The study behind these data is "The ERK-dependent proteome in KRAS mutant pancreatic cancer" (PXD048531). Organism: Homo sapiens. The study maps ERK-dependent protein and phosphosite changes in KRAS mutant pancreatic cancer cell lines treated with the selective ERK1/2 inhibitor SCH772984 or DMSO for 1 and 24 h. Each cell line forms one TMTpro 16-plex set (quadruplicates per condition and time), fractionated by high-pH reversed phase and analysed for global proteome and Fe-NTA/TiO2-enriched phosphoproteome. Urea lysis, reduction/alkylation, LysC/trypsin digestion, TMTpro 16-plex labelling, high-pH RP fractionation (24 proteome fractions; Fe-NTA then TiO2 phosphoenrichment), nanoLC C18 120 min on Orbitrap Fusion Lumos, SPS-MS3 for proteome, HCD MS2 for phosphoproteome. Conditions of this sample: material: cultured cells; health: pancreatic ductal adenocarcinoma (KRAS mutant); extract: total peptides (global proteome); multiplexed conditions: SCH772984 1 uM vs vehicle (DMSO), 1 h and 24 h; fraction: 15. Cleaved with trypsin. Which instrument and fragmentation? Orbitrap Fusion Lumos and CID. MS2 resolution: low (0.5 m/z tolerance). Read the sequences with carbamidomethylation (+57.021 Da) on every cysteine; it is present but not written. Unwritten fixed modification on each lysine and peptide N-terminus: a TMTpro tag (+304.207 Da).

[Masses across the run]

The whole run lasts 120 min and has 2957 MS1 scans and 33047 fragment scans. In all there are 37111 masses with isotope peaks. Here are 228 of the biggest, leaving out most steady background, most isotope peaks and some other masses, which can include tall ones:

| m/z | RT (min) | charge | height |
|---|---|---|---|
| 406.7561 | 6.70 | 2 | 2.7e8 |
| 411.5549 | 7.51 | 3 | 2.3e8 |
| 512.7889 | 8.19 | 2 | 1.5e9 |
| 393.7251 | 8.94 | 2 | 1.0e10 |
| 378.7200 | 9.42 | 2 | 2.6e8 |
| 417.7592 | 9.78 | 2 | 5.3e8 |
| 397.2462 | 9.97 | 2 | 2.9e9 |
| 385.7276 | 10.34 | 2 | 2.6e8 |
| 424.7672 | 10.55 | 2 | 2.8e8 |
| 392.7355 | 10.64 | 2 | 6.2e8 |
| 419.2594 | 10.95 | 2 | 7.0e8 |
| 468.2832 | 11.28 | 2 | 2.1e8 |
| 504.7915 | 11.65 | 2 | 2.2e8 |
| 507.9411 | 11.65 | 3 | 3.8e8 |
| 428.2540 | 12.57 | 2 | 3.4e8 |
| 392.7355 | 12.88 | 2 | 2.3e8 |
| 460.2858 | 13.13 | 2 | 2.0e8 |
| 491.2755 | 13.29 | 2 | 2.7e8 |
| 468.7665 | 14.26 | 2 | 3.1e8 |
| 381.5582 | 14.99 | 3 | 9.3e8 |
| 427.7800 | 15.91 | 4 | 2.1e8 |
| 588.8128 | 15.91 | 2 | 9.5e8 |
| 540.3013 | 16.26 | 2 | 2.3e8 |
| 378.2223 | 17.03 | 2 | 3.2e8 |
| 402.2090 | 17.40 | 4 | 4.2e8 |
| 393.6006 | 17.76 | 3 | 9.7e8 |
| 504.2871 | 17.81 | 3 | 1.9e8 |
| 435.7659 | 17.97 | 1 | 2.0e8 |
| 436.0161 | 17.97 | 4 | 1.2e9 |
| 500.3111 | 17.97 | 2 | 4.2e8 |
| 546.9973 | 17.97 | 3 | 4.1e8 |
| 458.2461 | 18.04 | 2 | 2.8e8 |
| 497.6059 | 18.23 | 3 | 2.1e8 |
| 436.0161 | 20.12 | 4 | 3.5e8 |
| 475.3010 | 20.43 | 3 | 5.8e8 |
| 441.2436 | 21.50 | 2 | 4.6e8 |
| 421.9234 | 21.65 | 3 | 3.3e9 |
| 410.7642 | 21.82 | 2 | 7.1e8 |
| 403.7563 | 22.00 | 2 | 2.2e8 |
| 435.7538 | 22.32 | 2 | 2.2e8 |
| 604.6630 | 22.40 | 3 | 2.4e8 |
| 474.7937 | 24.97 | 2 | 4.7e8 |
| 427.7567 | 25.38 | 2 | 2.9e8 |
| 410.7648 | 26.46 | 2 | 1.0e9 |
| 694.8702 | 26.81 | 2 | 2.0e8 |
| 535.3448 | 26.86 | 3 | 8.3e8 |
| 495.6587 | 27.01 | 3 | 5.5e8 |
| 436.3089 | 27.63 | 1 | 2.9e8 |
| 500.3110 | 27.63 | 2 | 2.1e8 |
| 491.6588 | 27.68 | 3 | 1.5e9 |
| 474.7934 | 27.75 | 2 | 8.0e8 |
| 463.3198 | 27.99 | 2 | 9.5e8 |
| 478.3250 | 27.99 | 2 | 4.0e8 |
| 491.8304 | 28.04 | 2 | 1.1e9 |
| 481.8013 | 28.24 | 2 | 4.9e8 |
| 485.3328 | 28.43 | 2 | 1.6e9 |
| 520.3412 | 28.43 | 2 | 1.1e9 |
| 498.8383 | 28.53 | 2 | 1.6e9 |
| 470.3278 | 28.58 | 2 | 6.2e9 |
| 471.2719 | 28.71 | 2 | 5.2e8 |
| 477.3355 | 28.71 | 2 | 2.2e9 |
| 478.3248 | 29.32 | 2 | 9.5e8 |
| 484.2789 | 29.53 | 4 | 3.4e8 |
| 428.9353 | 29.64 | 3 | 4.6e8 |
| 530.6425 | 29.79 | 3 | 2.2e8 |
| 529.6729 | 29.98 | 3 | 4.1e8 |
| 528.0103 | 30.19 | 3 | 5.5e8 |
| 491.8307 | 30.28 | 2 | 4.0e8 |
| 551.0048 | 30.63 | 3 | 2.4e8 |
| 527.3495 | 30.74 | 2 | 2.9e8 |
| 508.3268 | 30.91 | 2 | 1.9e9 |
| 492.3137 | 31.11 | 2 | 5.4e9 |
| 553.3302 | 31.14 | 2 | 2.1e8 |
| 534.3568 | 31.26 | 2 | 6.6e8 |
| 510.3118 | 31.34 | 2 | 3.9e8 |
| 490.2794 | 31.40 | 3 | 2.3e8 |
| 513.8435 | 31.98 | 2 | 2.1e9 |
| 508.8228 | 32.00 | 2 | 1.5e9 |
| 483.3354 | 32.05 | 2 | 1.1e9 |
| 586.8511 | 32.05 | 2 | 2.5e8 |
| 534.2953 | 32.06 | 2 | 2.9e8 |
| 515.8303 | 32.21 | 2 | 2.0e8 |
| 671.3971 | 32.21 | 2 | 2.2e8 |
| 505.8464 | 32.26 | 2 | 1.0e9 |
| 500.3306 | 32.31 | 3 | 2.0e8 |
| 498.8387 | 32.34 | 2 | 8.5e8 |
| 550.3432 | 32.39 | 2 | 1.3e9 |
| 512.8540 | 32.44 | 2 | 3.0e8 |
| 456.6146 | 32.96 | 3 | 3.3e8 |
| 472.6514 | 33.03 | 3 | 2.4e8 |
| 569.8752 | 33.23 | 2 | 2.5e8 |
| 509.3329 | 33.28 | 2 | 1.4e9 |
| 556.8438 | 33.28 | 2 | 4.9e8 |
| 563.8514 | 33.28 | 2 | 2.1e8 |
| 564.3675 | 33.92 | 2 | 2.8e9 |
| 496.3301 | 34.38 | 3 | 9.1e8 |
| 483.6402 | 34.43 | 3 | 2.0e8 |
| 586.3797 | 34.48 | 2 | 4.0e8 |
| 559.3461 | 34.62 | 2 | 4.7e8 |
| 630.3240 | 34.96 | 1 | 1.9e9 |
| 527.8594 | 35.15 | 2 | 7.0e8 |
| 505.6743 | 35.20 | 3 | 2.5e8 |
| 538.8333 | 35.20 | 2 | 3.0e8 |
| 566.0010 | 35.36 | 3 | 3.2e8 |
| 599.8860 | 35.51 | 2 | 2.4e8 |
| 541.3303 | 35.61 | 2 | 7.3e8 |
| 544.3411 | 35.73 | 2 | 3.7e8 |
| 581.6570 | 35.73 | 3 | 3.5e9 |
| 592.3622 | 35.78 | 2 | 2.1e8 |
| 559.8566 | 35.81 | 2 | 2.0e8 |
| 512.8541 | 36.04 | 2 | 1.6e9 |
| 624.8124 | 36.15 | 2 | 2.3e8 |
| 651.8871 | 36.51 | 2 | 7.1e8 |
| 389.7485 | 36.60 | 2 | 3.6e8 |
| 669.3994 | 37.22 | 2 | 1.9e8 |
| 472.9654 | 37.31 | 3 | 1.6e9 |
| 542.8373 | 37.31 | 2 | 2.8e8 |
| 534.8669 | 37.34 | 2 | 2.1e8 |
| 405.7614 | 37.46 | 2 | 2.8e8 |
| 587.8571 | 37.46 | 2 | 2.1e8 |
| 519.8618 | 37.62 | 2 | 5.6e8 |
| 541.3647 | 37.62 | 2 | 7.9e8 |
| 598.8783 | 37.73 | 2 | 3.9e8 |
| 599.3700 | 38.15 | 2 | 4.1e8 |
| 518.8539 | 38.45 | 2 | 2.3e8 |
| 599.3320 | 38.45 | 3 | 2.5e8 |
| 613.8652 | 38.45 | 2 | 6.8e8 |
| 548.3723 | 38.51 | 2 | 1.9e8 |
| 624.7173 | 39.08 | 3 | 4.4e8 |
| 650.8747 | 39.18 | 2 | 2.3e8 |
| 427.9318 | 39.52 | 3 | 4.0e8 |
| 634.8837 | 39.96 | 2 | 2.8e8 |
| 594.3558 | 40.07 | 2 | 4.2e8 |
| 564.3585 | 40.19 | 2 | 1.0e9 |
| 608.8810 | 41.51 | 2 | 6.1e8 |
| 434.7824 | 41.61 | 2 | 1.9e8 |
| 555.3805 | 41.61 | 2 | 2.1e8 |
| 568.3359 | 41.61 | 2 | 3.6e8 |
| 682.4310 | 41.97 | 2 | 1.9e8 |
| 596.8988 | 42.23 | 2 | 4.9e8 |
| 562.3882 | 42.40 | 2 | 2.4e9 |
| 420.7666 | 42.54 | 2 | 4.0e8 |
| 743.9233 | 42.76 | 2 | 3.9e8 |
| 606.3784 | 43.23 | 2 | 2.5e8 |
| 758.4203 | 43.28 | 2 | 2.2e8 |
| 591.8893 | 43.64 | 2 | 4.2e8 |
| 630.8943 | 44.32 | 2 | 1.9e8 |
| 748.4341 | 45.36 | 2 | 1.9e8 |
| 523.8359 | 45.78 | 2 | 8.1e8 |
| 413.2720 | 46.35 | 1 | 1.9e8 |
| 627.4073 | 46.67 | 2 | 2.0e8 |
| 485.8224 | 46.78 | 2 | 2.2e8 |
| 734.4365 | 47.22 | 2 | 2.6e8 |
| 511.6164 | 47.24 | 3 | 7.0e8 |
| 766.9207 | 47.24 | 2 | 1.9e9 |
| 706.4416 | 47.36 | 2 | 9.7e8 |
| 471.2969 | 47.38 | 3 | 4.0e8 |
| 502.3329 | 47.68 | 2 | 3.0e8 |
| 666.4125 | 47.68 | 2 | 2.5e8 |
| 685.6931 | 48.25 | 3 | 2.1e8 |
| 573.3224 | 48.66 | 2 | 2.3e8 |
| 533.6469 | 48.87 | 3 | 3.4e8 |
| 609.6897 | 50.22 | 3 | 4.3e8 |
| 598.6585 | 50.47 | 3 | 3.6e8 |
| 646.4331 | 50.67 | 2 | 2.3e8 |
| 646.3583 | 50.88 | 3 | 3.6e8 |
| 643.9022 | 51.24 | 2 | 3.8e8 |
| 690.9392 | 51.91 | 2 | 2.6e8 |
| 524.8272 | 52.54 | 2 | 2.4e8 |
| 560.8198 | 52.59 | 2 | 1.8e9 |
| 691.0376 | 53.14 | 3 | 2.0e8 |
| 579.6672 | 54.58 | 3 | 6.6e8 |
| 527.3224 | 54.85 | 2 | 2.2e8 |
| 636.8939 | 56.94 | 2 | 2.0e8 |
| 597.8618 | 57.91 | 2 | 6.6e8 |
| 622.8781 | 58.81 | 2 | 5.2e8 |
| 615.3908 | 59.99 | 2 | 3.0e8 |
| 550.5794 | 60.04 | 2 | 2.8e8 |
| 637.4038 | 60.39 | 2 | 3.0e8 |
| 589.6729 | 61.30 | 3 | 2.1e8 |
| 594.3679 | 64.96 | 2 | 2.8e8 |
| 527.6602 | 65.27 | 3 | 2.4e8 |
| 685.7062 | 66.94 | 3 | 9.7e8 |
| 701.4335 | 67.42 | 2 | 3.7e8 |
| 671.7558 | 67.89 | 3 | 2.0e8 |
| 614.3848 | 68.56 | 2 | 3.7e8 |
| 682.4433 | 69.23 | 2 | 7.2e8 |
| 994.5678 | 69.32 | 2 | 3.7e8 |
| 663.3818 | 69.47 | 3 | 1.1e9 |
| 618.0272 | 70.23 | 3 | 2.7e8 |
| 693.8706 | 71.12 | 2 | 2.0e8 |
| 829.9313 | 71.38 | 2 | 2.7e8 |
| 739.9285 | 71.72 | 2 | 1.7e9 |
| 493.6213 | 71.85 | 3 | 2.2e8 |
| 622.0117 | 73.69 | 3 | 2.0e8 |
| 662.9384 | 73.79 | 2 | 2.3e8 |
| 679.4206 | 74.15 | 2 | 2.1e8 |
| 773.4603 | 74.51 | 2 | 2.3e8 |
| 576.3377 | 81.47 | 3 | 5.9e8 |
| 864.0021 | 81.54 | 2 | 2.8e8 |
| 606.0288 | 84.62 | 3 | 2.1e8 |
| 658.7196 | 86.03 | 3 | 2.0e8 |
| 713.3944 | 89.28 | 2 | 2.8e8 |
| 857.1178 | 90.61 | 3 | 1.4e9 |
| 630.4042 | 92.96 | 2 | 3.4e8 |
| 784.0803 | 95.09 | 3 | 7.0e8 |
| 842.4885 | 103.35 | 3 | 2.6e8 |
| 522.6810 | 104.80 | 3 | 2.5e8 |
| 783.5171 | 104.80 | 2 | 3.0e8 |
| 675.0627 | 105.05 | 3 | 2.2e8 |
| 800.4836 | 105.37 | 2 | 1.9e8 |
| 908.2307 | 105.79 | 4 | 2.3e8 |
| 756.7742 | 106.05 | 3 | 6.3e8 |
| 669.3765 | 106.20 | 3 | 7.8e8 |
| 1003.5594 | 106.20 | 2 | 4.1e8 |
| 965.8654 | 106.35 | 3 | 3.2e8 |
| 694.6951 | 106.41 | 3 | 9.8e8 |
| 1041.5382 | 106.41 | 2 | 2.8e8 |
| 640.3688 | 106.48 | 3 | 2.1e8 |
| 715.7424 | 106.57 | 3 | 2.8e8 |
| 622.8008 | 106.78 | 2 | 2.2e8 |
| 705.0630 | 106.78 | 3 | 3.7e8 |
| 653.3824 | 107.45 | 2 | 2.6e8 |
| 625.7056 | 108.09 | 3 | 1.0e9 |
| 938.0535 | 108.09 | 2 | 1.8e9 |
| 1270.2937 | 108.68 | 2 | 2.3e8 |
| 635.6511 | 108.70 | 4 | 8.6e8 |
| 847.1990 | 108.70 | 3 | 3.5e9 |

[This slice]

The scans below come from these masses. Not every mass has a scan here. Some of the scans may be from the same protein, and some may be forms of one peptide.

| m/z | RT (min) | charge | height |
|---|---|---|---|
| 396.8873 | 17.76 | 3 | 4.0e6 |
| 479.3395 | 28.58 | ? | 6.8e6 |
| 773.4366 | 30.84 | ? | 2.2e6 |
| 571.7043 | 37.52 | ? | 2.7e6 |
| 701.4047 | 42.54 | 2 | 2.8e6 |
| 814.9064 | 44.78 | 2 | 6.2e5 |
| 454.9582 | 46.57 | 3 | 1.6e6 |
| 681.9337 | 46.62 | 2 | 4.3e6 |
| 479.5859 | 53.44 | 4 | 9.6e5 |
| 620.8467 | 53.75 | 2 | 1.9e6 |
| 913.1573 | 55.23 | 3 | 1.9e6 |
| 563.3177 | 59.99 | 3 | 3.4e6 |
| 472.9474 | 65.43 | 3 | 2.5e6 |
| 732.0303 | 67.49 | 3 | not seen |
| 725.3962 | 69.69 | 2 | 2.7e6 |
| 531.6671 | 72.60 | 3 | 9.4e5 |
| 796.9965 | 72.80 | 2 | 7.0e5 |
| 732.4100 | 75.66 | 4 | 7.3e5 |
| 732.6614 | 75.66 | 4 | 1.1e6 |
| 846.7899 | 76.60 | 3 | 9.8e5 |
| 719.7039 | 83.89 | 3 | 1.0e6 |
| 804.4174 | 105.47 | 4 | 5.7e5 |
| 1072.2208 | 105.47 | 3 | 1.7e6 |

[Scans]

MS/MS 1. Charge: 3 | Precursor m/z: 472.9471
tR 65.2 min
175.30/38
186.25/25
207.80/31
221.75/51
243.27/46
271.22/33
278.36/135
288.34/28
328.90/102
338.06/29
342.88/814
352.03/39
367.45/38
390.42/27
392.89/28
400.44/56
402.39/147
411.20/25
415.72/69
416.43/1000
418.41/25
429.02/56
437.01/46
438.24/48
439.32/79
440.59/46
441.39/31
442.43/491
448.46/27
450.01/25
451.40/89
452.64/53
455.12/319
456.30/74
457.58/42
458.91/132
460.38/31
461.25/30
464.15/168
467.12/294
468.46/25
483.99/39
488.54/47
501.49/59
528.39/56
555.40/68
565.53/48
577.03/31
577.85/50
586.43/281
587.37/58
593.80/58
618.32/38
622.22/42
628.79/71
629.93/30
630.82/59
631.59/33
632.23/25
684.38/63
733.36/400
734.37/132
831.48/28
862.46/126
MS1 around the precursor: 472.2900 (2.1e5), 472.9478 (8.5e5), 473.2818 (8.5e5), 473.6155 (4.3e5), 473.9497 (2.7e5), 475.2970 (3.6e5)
Candidate sequences:
  HLEFLGQLR (99%)
Protein: Kinesin light chain 4 (KLC4, Q9NSK0) (or a close relative)
Explained peaks: 175.30 y1; 278.36 b2(2+); 288.34 y2; 342.88 b3(2+); 416.43 y3 or b4(2+); 442.43 b1; 464.15 b5-18(2+); 467.12 prec-18(3+); 555.40 b2; 586.43 y5; 587.37 y5 M+1; 684.38 b3; 733.36 y6; 734.37 y6 M+1; 831.48 b4; 862.46 y7

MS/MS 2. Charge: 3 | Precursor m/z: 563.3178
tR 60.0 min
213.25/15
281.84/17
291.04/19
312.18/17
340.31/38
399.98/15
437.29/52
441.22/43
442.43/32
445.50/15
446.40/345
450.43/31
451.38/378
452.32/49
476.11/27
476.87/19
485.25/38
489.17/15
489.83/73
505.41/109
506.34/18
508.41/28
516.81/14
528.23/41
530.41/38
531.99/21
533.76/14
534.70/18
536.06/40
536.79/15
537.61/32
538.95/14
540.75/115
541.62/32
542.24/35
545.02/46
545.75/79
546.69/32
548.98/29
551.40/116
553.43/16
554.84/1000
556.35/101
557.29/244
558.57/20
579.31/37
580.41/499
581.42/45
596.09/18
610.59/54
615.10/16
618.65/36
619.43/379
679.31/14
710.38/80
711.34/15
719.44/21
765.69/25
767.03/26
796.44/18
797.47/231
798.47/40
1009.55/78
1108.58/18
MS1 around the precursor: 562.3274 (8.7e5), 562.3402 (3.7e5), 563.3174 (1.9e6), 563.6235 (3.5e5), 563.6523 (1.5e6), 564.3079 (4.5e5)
Candidate sequences:
  YIESPDVEK (99%)
Protein: Transcription initiation factor TFIID subunit 7 (TAF7, Q15545)
Explained peaks: 340.31 y3(2+); 437.29 y5-18(2+); 446.40 y5(2+); 451.38 y1; 452.32 y1 M+1; 489.83 y6(2+); 505.41 b6(2+); 557.29 prec-18(3+); 580.41 y2; 581.42 b2; 619.43 b8(2+); 710.38 b3; 711.34 b3 M+1; 797.47 b4; 798.47 b4 M+1; 1009.55 b6; 1108.58 b7

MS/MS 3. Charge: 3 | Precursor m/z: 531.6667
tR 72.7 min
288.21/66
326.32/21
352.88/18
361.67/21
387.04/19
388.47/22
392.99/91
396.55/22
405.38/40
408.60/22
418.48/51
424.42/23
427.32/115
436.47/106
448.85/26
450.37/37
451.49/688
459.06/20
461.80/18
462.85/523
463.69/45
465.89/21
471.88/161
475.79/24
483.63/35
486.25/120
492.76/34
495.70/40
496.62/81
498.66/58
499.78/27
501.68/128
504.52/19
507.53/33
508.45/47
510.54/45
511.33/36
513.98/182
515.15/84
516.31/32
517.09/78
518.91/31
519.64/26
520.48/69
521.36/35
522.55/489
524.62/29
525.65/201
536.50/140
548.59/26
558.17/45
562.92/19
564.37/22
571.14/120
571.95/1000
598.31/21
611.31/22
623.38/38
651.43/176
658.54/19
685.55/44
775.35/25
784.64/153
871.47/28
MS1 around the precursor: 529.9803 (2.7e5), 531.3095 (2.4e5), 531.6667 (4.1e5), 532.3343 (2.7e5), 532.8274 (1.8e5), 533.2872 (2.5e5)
Candidate sequences:
  GLPLVSAEAK (99%)
Protein: [F-actin]-monooxygenase MICAL3 (MICAL3, Q7RTP6)
Explained peaks: 392.99 b5(2+); 405.38 y5(2+); 427.32 b6-18(2+); 436.47 b6(2+); 451.49 y1; 462.85 b7-18(2+); 471.88 b7(2+); 522.55 y2; 536.50 b8(2+); 571.95 b9(2+); 651.43 y3; 685.55 b4; 784.64 b5

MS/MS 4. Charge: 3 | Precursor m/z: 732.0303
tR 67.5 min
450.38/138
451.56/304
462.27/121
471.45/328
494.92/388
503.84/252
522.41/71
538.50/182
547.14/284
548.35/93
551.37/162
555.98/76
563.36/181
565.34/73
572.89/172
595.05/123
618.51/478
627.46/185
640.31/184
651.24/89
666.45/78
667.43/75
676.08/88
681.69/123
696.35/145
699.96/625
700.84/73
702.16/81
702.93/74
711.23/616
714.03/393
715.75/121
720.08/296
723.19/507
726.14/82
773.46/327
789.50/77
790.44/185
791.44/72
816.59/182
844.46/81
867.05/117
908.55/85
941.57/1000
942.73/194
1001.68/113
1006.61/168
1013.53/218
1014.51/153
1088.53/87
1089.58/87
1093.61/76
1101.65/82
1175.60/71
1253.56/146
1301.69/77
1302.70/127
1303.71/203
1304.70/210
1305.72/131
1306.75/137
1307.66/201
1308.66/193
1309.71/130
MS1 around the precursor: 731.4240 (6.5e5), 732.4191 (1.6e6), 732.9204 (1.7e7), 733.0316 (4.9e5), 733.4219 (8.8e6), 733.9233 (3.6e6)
Candidate sequences:
  TTPDASESCPAPLTTWR (99%)
Protein: Calmodulin-regulated spectrin-associated protein 1 (CAMSAP1, Q5T5Y3)
Explained peaks: 462.27 y3; 471.45 y8(2+); 538.50 b8-18(2+); 551.37 y9(2+); 563.36 y4; 595.05 y10(2+); 618.51 b9-18(2+); 627.46 b9(2+); 676.08 b10(2+); 711.23 b11(2+); 726.14 prec-18(3+); 773.46 y6; 790.44 b5; 791.44 b5 M+1; 816.59 b13(2+); 844.46 y7 or y15(2+); 867.05 b14(2+); 908.55 b15-18(2+); 941.57 y8; 942.73 y8 M+1; 1001.68 b16-18(2+); 1006.61 b7; 1093.61 b8; 1101.65 y9; 1253.56 b9

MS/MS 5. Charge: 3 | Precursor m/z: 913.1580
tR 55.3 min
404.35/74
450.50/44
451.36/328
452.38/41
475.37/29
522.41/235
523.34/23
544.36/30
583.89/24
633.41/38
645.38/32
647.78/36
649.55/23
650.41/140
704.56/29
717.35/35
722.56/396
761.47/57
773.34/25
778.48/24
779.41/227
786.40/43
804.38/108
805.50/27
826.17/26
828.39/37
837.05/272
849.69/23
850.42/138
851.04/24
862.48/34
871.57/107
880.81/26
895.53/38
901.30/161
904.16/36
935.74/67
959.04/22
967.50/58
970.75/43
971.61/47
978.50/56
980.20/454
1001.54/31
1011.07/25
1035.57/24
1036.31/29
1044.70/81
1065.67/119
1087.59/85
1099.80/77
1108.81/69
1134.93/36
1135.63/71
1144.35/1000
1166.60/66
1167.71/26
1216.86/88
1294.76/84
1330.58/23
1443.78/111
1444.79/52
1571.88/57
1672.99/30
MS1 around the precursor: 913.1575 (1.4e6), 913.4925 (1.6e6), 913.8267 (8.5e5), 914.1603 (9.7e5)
Candidate sequences:
  VAQNSPSVENIQTSQAEQAK (99%)
Protein: PHD finger protein 3 (PHF3, Q92576)
Explained peaks: 404.35 b1; 451.36 y1; 452.38 y1 M+1; 475.37 b2; 522.41 y2; 523.34 y2 M+1; 583.89 y8(2+); 633.41 y3-17; 650.41 y3; 704.56 y10(2+); 717.35 b4; 722.56 b11(2+); 779.41 y4; 804.38 b5; 805.50 b5 M+1; 826.17 y12(2+); 837.05 b13(2+); 850.42 y5; 871.57 b14-18(2+); 901.30 b6; 967.50 y15(2+); 978.50 y6; 980.20 b16(2+); 1011.07 y16(2+); 1035.57 b17-18(2+); 1044.70 b17(2+); 1065.67 y7; 1087.59 b8; 1108.81 b18(2+); 1144.35 b19(2+); 1166.60 y8; 1216.86 b9; 1294.76 y9; 1330.58 b10; 1443.78 b11; 1444.79 b11 M+1; 1571.88 b12; 1672.99 b13

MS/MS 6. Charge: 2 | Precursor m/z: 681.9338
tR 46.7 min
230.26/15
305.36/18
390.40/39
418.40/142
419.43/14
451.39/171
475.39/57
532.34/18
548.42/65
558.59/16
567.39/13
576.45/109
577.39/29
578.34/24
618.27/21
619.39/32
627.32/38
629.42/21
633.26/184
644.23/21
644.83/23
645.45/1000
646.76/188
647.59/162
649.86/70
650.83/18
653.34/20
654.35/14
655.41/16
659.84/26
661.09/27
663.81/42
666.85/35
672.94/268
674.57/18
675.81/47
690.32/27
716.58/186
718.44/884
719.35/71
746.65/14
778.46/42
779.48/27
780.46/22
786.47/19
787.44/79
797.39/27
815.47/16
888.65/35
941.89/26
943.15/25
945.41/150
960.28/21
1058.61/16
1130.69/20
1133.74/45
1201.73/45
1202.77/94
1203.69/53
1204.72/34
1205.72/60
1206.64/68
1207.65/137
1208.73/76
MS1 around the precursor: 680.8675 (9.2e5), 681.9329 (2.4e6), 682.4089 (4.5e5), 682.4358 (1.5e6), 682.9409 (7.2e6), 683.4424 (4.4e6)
Candidate sequences:
  LGTAAPPK (99%)
Protein: Brefeldin A-inhibited guanine nucleotide-exchange protein 2 (ARFGEF2, Q9Y6D5)
Explained peaks: 390.40 a1; 418.40 b1; 419.43 b1 M+1; 451.39 y1; 475.39 b2; 576.45 b3; 577.39 b3 M+1; 629.42 b4-18; 645.45 y3; 672.94 prec-18(2+); 716.58 y4; 718.44 b5; 719.35 b5 M+1; 888.65 y6

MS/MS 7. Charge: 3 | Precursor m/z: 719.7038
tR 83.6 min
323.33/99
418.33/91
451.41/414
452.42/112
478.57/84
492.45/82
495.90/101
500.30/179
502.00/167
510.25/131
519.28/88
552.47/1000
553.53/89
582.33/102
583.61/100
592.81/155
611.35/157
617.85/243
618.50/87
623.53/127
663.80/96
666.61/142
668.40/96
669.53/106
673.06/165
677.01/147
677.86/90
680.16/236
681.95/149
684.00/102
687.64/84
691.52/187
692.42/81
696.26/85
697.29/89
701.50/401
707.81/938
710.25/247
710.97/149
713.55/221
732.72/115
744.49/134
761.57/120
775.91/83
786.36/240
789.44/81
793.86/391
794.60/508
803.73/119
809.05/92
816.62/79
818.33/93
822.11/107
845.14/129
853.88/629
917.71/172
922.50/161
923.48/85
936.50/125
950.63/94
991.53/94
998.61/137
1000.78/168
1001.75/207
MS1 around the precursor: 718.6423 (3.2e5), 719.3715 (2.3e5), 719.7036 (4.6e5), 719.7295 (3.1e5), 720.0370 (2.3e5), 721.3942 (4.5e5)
Candidate sequences:
  MVSEAGTGFCFNTK (60%)
  something unlisted (40%)
Protein: Large ribosomal subunit protein bL33m (MRPL33, O75394), if the peptide is right
Explained peaks: 451.41 y1; 452.42 y1 M+1; 519.28 b8(2+); 552.47 y2; 553.53 y2 M+1; 592.81 b9(2+); 666.61 y3; 668.40 y9(2+); 673.06 b10(2+); 794.60 b12-18(2+); 853.88 b13(2+)

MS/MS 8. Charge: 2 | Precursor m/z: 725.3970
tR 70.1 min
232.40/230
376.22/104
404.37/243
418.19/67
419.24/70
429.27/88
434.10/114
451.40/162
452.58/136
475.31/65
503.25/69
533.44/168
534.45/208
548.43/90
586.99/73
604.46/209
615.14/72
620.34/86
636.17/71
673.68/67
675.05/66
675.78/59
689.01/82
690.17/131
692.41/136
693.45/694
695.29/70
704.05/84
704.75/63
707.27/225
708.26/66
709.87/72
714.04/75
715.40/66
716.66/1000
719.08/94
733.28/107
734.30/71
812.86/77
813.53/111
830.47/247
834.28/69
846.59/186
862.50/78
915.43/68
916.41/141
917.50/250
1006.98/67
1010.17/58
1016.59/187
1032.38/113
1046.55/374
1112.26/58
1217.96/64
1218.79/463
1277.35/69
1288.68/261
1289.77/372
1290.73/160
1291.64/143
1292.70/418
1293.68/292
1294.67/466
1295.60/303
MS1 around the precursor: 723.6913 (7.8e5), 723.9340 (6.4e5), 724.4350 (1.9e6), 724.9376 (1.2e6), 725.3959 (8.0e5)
Candidate sequences:
  VAELLGESDGR (99%)
Protein: Kinesin light chain 4 (KLC4, Q9NSK0)
Explained peaks: 232.40 y2; 376.22 a1; 404.37 b1; 434.10 y4; 475.31 b2; 604.46 b3; 620.34 y6; 715.40 y7-18; 716.66 prec-18(2+); 733.28 y7; 830.47 b5; 846.59 y8; 1016.59 b7; 1046.55 y10; 1218.79 b9

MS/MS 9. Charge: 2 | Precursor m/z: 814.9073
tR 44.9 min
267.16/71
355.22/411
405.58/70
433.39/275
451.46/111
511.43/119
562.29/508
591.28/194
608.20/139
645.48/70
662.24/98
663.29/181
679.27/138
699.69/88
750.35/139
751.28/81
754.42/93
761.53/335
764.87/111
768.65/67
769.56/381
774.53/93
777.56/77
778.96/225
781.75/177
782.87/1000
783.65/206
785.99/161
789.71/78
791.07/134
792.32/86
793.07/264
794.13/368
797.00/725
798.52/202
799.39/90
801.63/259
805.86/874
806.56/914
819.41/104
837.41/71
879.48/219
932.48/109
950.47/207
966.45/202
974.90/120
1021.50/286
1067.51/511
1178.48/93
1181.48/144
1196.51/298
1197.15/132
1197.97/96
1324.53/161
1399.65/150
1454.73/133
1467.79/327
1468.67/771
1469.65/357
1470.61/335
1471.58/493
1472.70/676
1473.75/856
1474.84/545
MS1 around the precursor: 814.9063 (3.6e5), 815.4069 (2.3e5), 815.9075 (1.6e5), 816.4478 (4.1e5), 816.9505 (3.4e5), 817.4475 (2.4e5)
Candidate sequences:
  QETSSLACCLR (99%)
Protein: Brefeldin A-inhibited guanine nucleotide-exchange protein 2 (ARFGEF2, Q9Y6D5)
Explained peaks: 433.39 b1; 562.29 b2; 591.28 y4-17; 608.20 y4; 645.48 b3-18; 662.24 y5-17; 663.29 b3; 679.27 y5; 750.35 b4; 751.28 b4 M+1; 805.86 prec-18(2+); 819.41 b5-18; 837.41 b5; 879.48 y7; 932.48 b6-18; 950.47 b6; 966.45 y8; 1021.50 b7; 1067.51 y9; 1178.48 y10-18; 1181.48 b8; 1196.51 y10; 1324.53 b9-17; 1454.73 b10

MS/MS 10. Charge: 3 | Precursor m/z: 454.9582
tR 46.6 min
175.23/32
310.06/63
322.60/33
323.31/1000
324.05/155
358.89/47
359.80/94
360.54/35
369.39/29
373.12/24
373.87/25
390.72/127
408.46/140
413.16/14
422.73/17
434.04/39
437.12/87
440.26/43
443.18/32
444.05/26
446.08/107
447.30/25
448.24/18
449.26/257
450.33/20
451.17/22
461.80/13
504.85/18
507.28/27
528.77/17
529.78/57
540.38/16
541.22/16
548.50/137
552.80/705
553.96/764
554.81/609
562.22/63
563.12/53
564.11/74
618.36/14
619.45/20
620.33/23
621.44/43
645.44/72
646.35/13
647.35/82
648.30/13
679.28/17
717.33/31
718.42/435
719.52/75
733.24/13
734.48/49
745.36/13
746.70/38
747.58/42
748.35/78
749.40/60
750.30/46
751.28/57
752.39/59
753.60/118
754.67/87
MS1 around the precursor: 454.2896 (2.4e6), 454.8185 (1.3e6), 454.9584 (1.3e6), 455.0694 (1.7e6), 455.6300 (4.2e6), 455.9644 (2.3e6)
Same neutral mass as scan 6, in a different charge state and at about the same time. The peaks in common include scan 6's b5, y1 and y3.
Candidate sequences:
  LGTAAPPK (90%)
Protein: Brefeldin A-inhibited guanine nucleotide-exchange protein 2 (ARFGEF2, Q9Y6D5)
Explained peaks: 323.31 y3(2+); 324.05 b4(2+); 358.89 y4(2+); 359.80 b5(2+); 408.46 b6(2+); 449.26 prec-18(3+); 451.17 y1; 548.50 y2; 645.44 y3; 646.35 y3 M+1; 647.35 b4; 648.30 b4 M+1; 718.42 b5; 719.52 b5 M+1

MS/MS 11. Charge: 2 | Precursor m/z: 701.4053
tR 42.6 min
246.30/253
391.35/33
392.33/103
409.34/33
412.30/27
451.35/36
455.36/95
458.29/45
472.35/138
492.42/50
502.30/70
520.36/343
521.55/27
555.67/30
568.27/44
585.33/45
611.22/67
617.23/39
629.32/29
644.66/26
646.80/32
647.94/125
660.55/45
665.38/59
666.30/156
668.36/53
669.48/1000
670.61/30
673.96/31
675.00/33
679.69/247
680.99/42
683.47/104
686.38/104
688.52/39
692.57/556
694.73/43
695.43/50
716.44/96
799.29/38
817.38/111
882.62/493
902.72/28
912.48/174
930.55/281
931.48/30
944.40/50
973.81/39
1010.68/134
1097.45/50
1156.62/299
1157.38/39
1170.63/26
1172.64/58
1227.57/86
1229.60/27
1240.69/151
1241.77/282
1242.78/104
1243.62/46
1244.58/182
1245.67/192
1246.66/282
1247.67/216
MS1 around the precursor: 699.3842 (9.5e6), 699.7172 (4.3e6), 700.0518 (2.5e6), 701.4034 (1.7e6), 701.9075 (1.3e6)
Candidate sequences:
  SQPVTLPEAR (99%)
Protein: [F-actin]-monooxygenase MICAL3 (MICAL3, Q7RTP6)
Explained peaks: 246.30 y2; 392.33 b1; 455.36 y4-17; 472.35 y4; 492.42 a2; 502.30 b2-18; 520.36 b2; 521.55 b2 M+1; 568.27 y5-17; 585.33 y5; 617.23 b3; 668.36 y6-18; 669.48 y6-17; 670.61 y6-17 M+1; 686.38 y6; 688.52 a4; 692.57 prec-18(2+); 716.44 b4; 817.38 b5; 882.62 y8; 912.48 b6-18; 930.55 b6; 931.48 b6 M+1; 1010.68 y9 or b7-17; 1156.62 b8; 1227.57 b9

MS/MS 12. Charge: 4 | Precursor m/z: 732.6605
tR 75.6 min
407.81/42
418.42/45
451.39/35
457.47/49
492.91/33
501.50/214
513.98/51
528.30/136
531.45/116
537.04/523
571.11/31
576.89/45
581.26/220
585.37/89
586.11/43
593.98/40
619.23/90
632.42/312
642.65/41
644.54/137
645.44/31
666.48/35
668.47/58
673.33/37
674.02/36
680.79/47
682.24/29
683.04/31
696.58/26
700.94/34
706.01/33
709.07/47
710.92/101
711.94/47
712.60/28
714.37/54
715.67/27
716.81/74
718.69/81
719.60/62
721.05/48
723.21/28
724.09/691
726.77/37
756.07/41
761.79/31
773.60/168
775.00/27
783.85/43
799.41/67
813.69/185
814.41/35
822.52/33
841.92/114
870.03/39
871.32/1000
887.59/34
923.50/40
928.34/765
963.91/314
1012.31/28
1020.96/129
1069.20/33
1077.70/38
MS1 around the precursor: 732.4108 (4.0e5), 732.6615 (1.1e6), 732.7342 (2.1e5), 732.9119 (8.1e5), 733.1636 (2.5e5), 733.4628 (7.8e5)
Candidate sequences:
  LLLENNANPNLATTAGHTPLHIAAR as its M+1 isotope (99%)
Protein: Ankyrin-1 (ANK1, P16157)
Explained peaks: 418.42 b1; 501.50 b6(2+); 531.45 b2; 537.04 y10(2+) or b7(2+); 581.26 y17(3+); 619.23 y18(3+); 644.54 b3; 645.44 b3 M+1; 709.07 y14(2+); 773.60 b4; 813.69 y16-18(2+); 822.52 y16(2+); 841.92 b13(2+); 871.32 y17(2+); 887.59 b5; 928.34 y18(2+) or b15(2+); 963.91 y19(2+); 1020.96 y20(2+); 1077.70 y21(2+)

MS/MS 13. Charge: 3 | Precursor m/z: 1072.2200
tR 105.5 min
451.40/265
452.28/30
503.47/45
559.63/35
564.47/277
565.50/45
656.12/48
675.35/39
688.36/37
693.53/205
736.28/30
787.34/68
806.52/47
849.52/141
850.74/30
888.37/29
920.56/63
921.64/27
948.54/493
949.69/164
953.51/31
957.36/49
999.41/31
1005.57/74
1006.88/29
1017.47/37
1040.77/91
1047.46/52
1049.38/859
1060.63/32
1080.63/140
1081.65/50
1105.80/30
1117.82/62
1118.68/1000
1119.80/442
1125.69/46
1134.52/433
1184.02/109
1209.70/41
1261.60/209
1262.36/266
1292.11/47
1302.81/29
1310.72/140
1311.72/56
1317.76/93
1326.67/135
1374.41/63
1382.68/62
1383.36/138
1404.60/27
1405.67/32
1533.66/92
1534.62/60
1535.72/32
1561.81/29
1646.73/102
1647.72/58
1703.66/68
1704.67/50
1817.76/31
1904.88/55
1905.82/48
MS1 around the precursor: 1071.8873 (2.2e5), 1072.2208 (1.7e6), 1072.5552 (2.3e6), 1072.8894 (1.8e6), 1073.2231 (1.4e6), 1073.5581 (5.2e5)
Candidate sequences:
  TENSLVGLPSCVDEVTECNLELK (99%)
Protein: PHD finger protein 3 (PHF3, Q92576)
Explained peaks: 451.40 y1; 452.28 y1 M+1; 564.47 y2; 565.50 y2 M+1; 656.12 y8(2+); 693.53 y3; 736.28 b4; 806.52 y4; 849.52 b5; 920.56 y5; 921.64 y5 M+1; 948.54 b6; 949.69 b6 M+1; 1005.57 b7; 1040.77 y15-17(2+); 1049.38 y15(2+); 1080.63 y6; 1081.65 y6 M+1; 1105.80 y16(2+); 1118.68 b8; 1119.80 b8 M+1; 1134.52 y17(2+); 1184.02 y18(2+); 1209.70 y7; 1261.60 b20(2+); 1302.81 b10; 1310.72 y8; 1311.72 y8 M+1; 1382.68 b22(2+); 1561.81 b12; 1904.88 b15; 1905.82 b15 M+1

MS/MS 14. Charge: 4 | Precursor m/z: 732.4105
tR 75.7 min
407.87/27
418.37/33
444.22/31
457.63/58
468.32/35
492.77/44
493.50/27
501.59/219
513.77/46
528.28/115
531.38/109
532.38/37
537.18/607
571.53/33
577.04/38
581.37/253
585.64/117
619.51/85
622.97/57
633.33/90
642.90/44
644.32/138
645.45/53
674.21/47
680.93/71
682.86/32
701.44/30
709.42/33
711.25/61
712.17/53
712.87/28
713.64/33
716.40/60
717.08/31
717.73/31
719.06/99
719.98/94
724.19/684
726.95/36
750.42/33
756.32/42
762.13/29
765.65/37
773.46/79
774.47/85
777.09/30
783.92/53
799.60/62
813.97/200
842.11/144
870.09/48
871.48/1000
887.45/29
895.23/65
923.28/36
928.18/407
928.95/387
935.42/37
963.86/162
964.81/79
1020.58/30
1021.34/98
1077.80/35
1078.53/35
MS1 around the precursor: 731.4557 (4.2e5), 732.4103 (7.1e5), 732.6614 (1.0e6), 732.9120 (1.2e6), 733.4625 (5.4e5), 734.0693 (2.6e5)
Candidate sequences:
  LLLENNANPNLATTAGHTPLHIAAR (98%)
Protein: Ankyrin-1 (ANK1, P16157)
Explained peaks: 418.37 b1; 531.38 b2; 532.38 b2 M+1; 537.18 y10(2+) or b7(2+); 581.37 y17(3+); 622.97 y12(2+); 644.32 b3; 645.45 b3 M+1; 719.06 y21(3+); 773.46 b4; 842.11 b13(2+); 887.45 b5; 928.18 y18(2+) or b15(2+); 963.86 y19(2+); 1020.58 y20(2+)

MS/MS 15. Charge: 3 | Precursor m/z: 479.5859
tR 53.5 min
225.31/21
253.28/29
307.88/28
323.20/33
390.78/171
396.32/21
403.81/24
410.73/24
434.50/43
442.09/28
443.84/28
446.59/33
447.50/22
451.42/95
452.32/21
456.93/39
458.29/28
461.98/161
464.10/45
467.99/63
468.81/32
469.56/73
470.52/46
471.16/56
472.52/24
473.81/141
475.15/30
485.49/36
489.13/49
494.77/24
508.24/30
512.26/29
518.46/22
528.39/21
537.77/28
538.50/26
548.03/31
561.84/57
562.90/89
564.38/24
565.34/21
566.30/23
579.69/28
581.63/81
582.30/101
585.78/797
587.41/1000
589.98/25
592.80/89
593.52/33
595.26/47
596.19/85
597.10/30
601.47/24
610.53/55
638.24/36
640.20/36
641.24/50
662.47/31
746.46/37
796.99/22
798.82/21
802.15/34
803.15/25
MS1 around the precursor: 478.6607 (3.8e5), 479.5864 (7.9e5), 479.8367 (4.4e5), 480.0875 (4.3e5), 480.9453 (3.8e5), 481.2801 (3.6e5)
Candidate sequences: unidentified

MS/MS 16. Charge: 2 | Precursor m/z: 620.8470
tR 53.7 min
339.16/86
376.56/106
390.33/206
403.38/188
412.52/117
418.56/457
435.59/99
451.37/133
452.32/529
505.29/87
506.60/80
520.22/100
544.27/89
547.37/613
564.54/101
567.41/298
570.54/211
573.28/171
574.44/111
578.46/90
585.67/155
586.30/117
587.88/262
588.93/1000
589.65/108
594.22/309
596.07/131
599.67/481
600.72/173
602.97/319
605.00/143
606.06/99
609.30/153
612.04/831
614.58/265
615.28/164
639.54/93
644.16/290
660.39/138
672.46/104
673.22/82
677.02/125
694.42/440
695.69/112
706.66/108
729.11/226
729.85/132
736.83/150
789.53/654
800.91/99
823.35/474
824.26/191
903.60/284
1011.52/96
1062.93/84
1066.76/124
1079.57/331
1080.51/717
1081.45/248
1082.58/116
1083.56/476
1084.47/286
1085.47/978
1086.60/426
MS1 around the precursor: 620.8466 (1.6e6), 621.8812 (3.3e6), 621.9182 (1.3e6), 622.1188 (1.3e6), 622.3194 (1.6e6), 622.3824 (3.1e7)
Candidate sequences:
  IELENYR (98%)
Protein: [F-actin]-monooxygenase MICAL3 (MICAL3, Q7RTP6)
Explained peaks: 390.33 a1; 452.32 y3; 547.37 b2; 612.04 prec-18(2+); 660.39 b3; 694.42 y5; 789.53 b4; 823.35 y6; 824.26 y6 M+1; 903.60 b5; 1066.76 b6

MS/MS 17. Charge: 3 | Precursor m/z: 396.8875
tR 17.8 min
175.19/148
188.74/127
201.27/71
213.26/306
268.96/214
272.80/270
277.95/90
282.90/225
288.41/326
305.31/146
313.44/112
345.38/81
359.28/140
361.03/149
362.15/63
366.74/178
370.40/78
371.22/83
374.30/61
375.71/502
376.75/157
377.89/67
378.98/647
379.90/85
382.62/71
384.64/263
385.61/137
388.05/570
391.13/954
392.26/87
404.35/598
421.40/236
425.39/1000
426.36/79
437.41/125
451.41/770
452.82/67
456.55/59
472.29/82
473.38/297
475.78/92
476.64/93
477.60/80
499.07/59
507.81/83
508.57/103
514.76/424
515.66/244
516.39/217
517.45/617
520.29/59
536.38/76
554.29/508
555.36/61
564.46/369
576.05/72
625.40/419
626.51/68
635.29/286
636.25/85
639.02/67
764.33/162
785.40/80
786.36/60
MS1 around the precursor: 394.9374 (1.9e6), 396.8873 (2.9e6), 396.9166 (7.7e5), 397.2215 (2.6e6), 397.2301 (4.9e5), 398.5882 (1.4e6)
Candidate sequences:
  VCAEHLR (99%)
Protein: Interferon-induced helicase C domain-containing protein 1 (IFIH1, Q9BYX4)
Explained peaks: 175.19 y1; 213.26 y3(2+); 277.95 y4(2+); 288.41 y2; 313.44 y5(2+); 391.13 prec-18(3+); 404.35 b1; 425.39 y3; 426.36 y3 M+1; 451.41 b5(2+); 507.81 b6(2+); 554.29 y4; 555.36 y4 M+1; 564.46 b2; 625.40 y5; 626.51 y5 M+1; 635.29 b3; 636.25 b3 M+1; 764.33 b4; 785.40 y6

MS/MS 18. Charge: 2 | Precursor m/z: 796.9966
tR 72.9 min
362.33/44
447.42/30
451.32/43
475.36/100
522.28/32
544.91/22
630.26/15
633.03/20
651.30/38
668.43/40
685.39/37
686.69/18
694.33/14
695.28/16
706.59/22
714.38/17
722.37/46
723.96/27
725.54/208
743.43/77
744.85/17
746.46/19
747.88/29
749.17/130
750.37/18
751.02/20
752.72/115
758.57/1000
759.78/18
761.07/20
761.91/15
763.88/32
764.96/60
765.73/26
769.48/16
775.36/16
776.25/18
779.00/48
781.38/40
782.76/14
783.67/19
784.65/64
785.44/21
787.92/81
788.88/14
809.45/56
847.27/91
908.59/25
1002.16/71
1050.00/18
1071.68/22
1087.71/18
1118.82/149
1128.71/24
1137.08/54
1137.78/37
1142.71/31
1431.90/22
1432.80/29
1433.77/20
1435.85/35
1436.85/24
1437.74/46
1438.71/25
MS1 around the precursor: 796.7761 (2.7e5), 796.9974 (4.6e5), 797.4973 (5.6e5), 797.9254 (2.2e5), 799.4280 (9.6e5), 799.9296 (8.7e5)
The same neutral mass as scan 3, at another charge and at about the same time. Shared peaks include scan 3's b4, b5, y1, y2 and y3.
Candidate sequences:
  GLPLVSAEAK (99%)
Protein: [F-actin]-monooxygenase MICAL3 (MICAL3, Q7RTP6)
Explained peaks: 362.33 b1; 447.42 a2; 451.32 y1; 475.36 b2; 522.28 y2; 651.30 y3; 685.39 b4; 722.37 y4; 784.65 b5; 787.92 prec-18(2+); 809.45 y5; 908.59 y6; 1071.68 b8; 1118.82 y8; 1142.71 b9

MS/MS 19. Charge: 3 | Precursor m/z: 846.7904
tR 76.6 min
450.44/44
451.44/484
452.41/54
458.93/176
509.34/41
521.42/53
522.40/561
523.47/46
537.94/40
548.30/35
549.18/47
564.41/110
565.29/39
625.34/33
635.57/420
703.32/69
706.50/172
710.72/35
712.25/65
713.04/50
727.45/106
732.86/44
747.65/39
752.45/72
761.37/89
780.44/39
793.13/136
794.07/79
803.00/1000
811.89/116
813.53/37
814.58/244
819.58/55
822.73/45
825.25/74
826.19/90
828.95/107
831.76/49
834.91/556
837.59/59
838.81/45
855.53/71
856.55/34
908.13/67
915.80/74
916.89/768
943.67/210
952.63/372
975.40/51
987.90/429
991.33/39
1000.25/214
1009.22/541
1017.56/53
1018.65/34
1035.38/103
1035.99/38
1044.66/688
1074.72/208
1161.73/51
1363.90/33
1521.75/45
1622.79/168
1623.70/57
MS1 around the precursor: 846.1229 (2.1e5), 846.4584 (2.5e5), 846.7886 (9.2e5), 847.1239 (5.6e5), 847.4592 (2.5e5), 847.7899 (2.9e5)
Candidate sequences:
  N(deam)GASPNEVSSDGTTPLAIAK (90%)
  NGASPN(deam)EVSSDGTTPLAIAK (5%)
These differ only in where the modification sits.
Protein: Ankyrin-1 (ANK1, P16157)
Explained peaks (first sequence): 451.44 y1; 452.41 y1 M+1; 458.93 y6(2+); 522.40 y2; 523.47 y2 M+1; 548.30 b3; 635.57 y3; 706.50 y4; 752.45 b13-18(2+); 761.37 b13(2+); 803.00 b14-18(2+); 811.89 b14(2+); 819.58 y5; 908.13 b16-18(2+); 916.89 y6 or b16(2+); 943.67 b17-18(2+) or y16-18(2+); 952.63 y16(2+) or b17(2+); 975.40 b7; 1000.25 b18-18(2+); 1009.22 b18(2+); 1044.66 b19(2+); 1074.72 b8; 1161.73 b9; 1363.90 b11; 1521.75 b13; 1622.79 b14; 1623.70 b14 M+1

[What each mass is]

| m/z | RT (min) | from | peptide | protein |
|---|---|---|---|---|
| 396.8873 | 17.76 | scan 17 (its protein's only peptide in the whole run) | VCAEHLR | IFIH1 (rests on one peptide) |
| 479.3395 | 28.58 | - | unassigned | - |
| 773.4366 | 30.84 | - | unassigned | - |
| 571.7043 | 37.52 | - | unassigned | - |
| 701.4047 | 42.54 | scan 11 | SQPVTLPEAR | MICAL3 |
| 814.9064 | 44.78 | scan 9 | QETSSLACCLR | ARFGEF2 |
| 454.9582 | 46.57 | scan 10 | LGTAAPPK | ARFGEF2 |
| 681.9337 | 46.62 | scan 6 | LGTAAPPK | ARFGEF2 |
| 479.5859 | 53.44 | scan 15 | unassigned | - |
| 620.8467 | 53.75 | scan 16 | IELENYR | MICAL3 |
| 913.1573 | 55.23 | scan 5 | VAQNSPSVENIQTSQAEQAK | PHF3 |
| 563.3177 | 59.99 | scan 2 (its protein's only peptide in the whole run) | YIESPDVEK | TAF7 (rests on one peptide) |
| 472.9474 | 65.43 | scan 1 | HLEFLGQLR | KLC4 (or a close relative) |
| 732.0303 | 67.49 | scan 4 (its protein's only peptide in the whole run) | TTPDASESCPAPLTTWR | CAMSAP1 (rests on one peptide) |
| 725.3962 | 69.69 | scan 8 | VAELLGESDGR | KLC4 |
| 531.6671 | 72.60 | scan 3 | GLPLVSAEAK | MICAL3 |
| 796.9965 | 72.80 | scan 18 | GLPLVSAEAK | MICAL3 |
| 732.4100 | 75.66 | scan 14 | LLLENNANPNLATTAGHTPLHIAAR | ANK1 |
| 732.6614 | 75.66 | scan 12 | LLLENNANPNLATTAGHTPLHIAAR as its M+1 isotope | ANK1 |
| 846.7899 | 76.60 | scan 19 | N(deam)GASPNEVSSDGTTPLAIAK (site uncertain) | ANK1 |
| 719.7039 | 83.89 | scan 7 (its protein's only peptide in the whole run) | MVSEAGTGFCFNTK (uncertain) | MRPL33, if the peptide is right (rests on one peptide) |
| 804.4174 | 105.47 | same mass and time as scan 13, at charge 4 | TENSLVGLPSCVDEVTECNLELK | PHF3 |
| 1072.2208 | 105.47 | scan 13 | TENSLVGLPSCVDEVTECNLELK | PHF3 |

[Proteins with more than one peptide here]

- Scans 1 and 8: 2 peptides of Kinesin light chain 4 (KLC4, Q9NSK0). These scans cover residues 146-154 and 506-516 of its 619 residues. 1 of the peptides could also come from a close relative.
- Scans 3, 11, 16 and 18: 3 peptides of [F-actin]-monooxygenase MICAL3 (MICAL3, Q7RTP6). These scans cover residues 891-897, 1225-1234 and 1581-1590 of its 2002 residues.
- Scans 5 and 13: 2 peptides of PHD finger protein 3 (PHF3, Q92576). These scans cover residues 356-378 and 1718-1737 of its 2039 residues.
- Scans 6, 9 and 10: 2 peptides of Brefeldin A-inhibited guanine nucleotide-exchange protein 2 (ARFGEF2, Q9Y6D5). These scans cover residues 52-59 and 1654-1664 of its 1785 residues.
- Scans 12, 14 and 19: 2 peptides of Ankyrin-1 (ANK1, P16157). These scans cover residues 488-512 and 756-775 of its 1881 residues.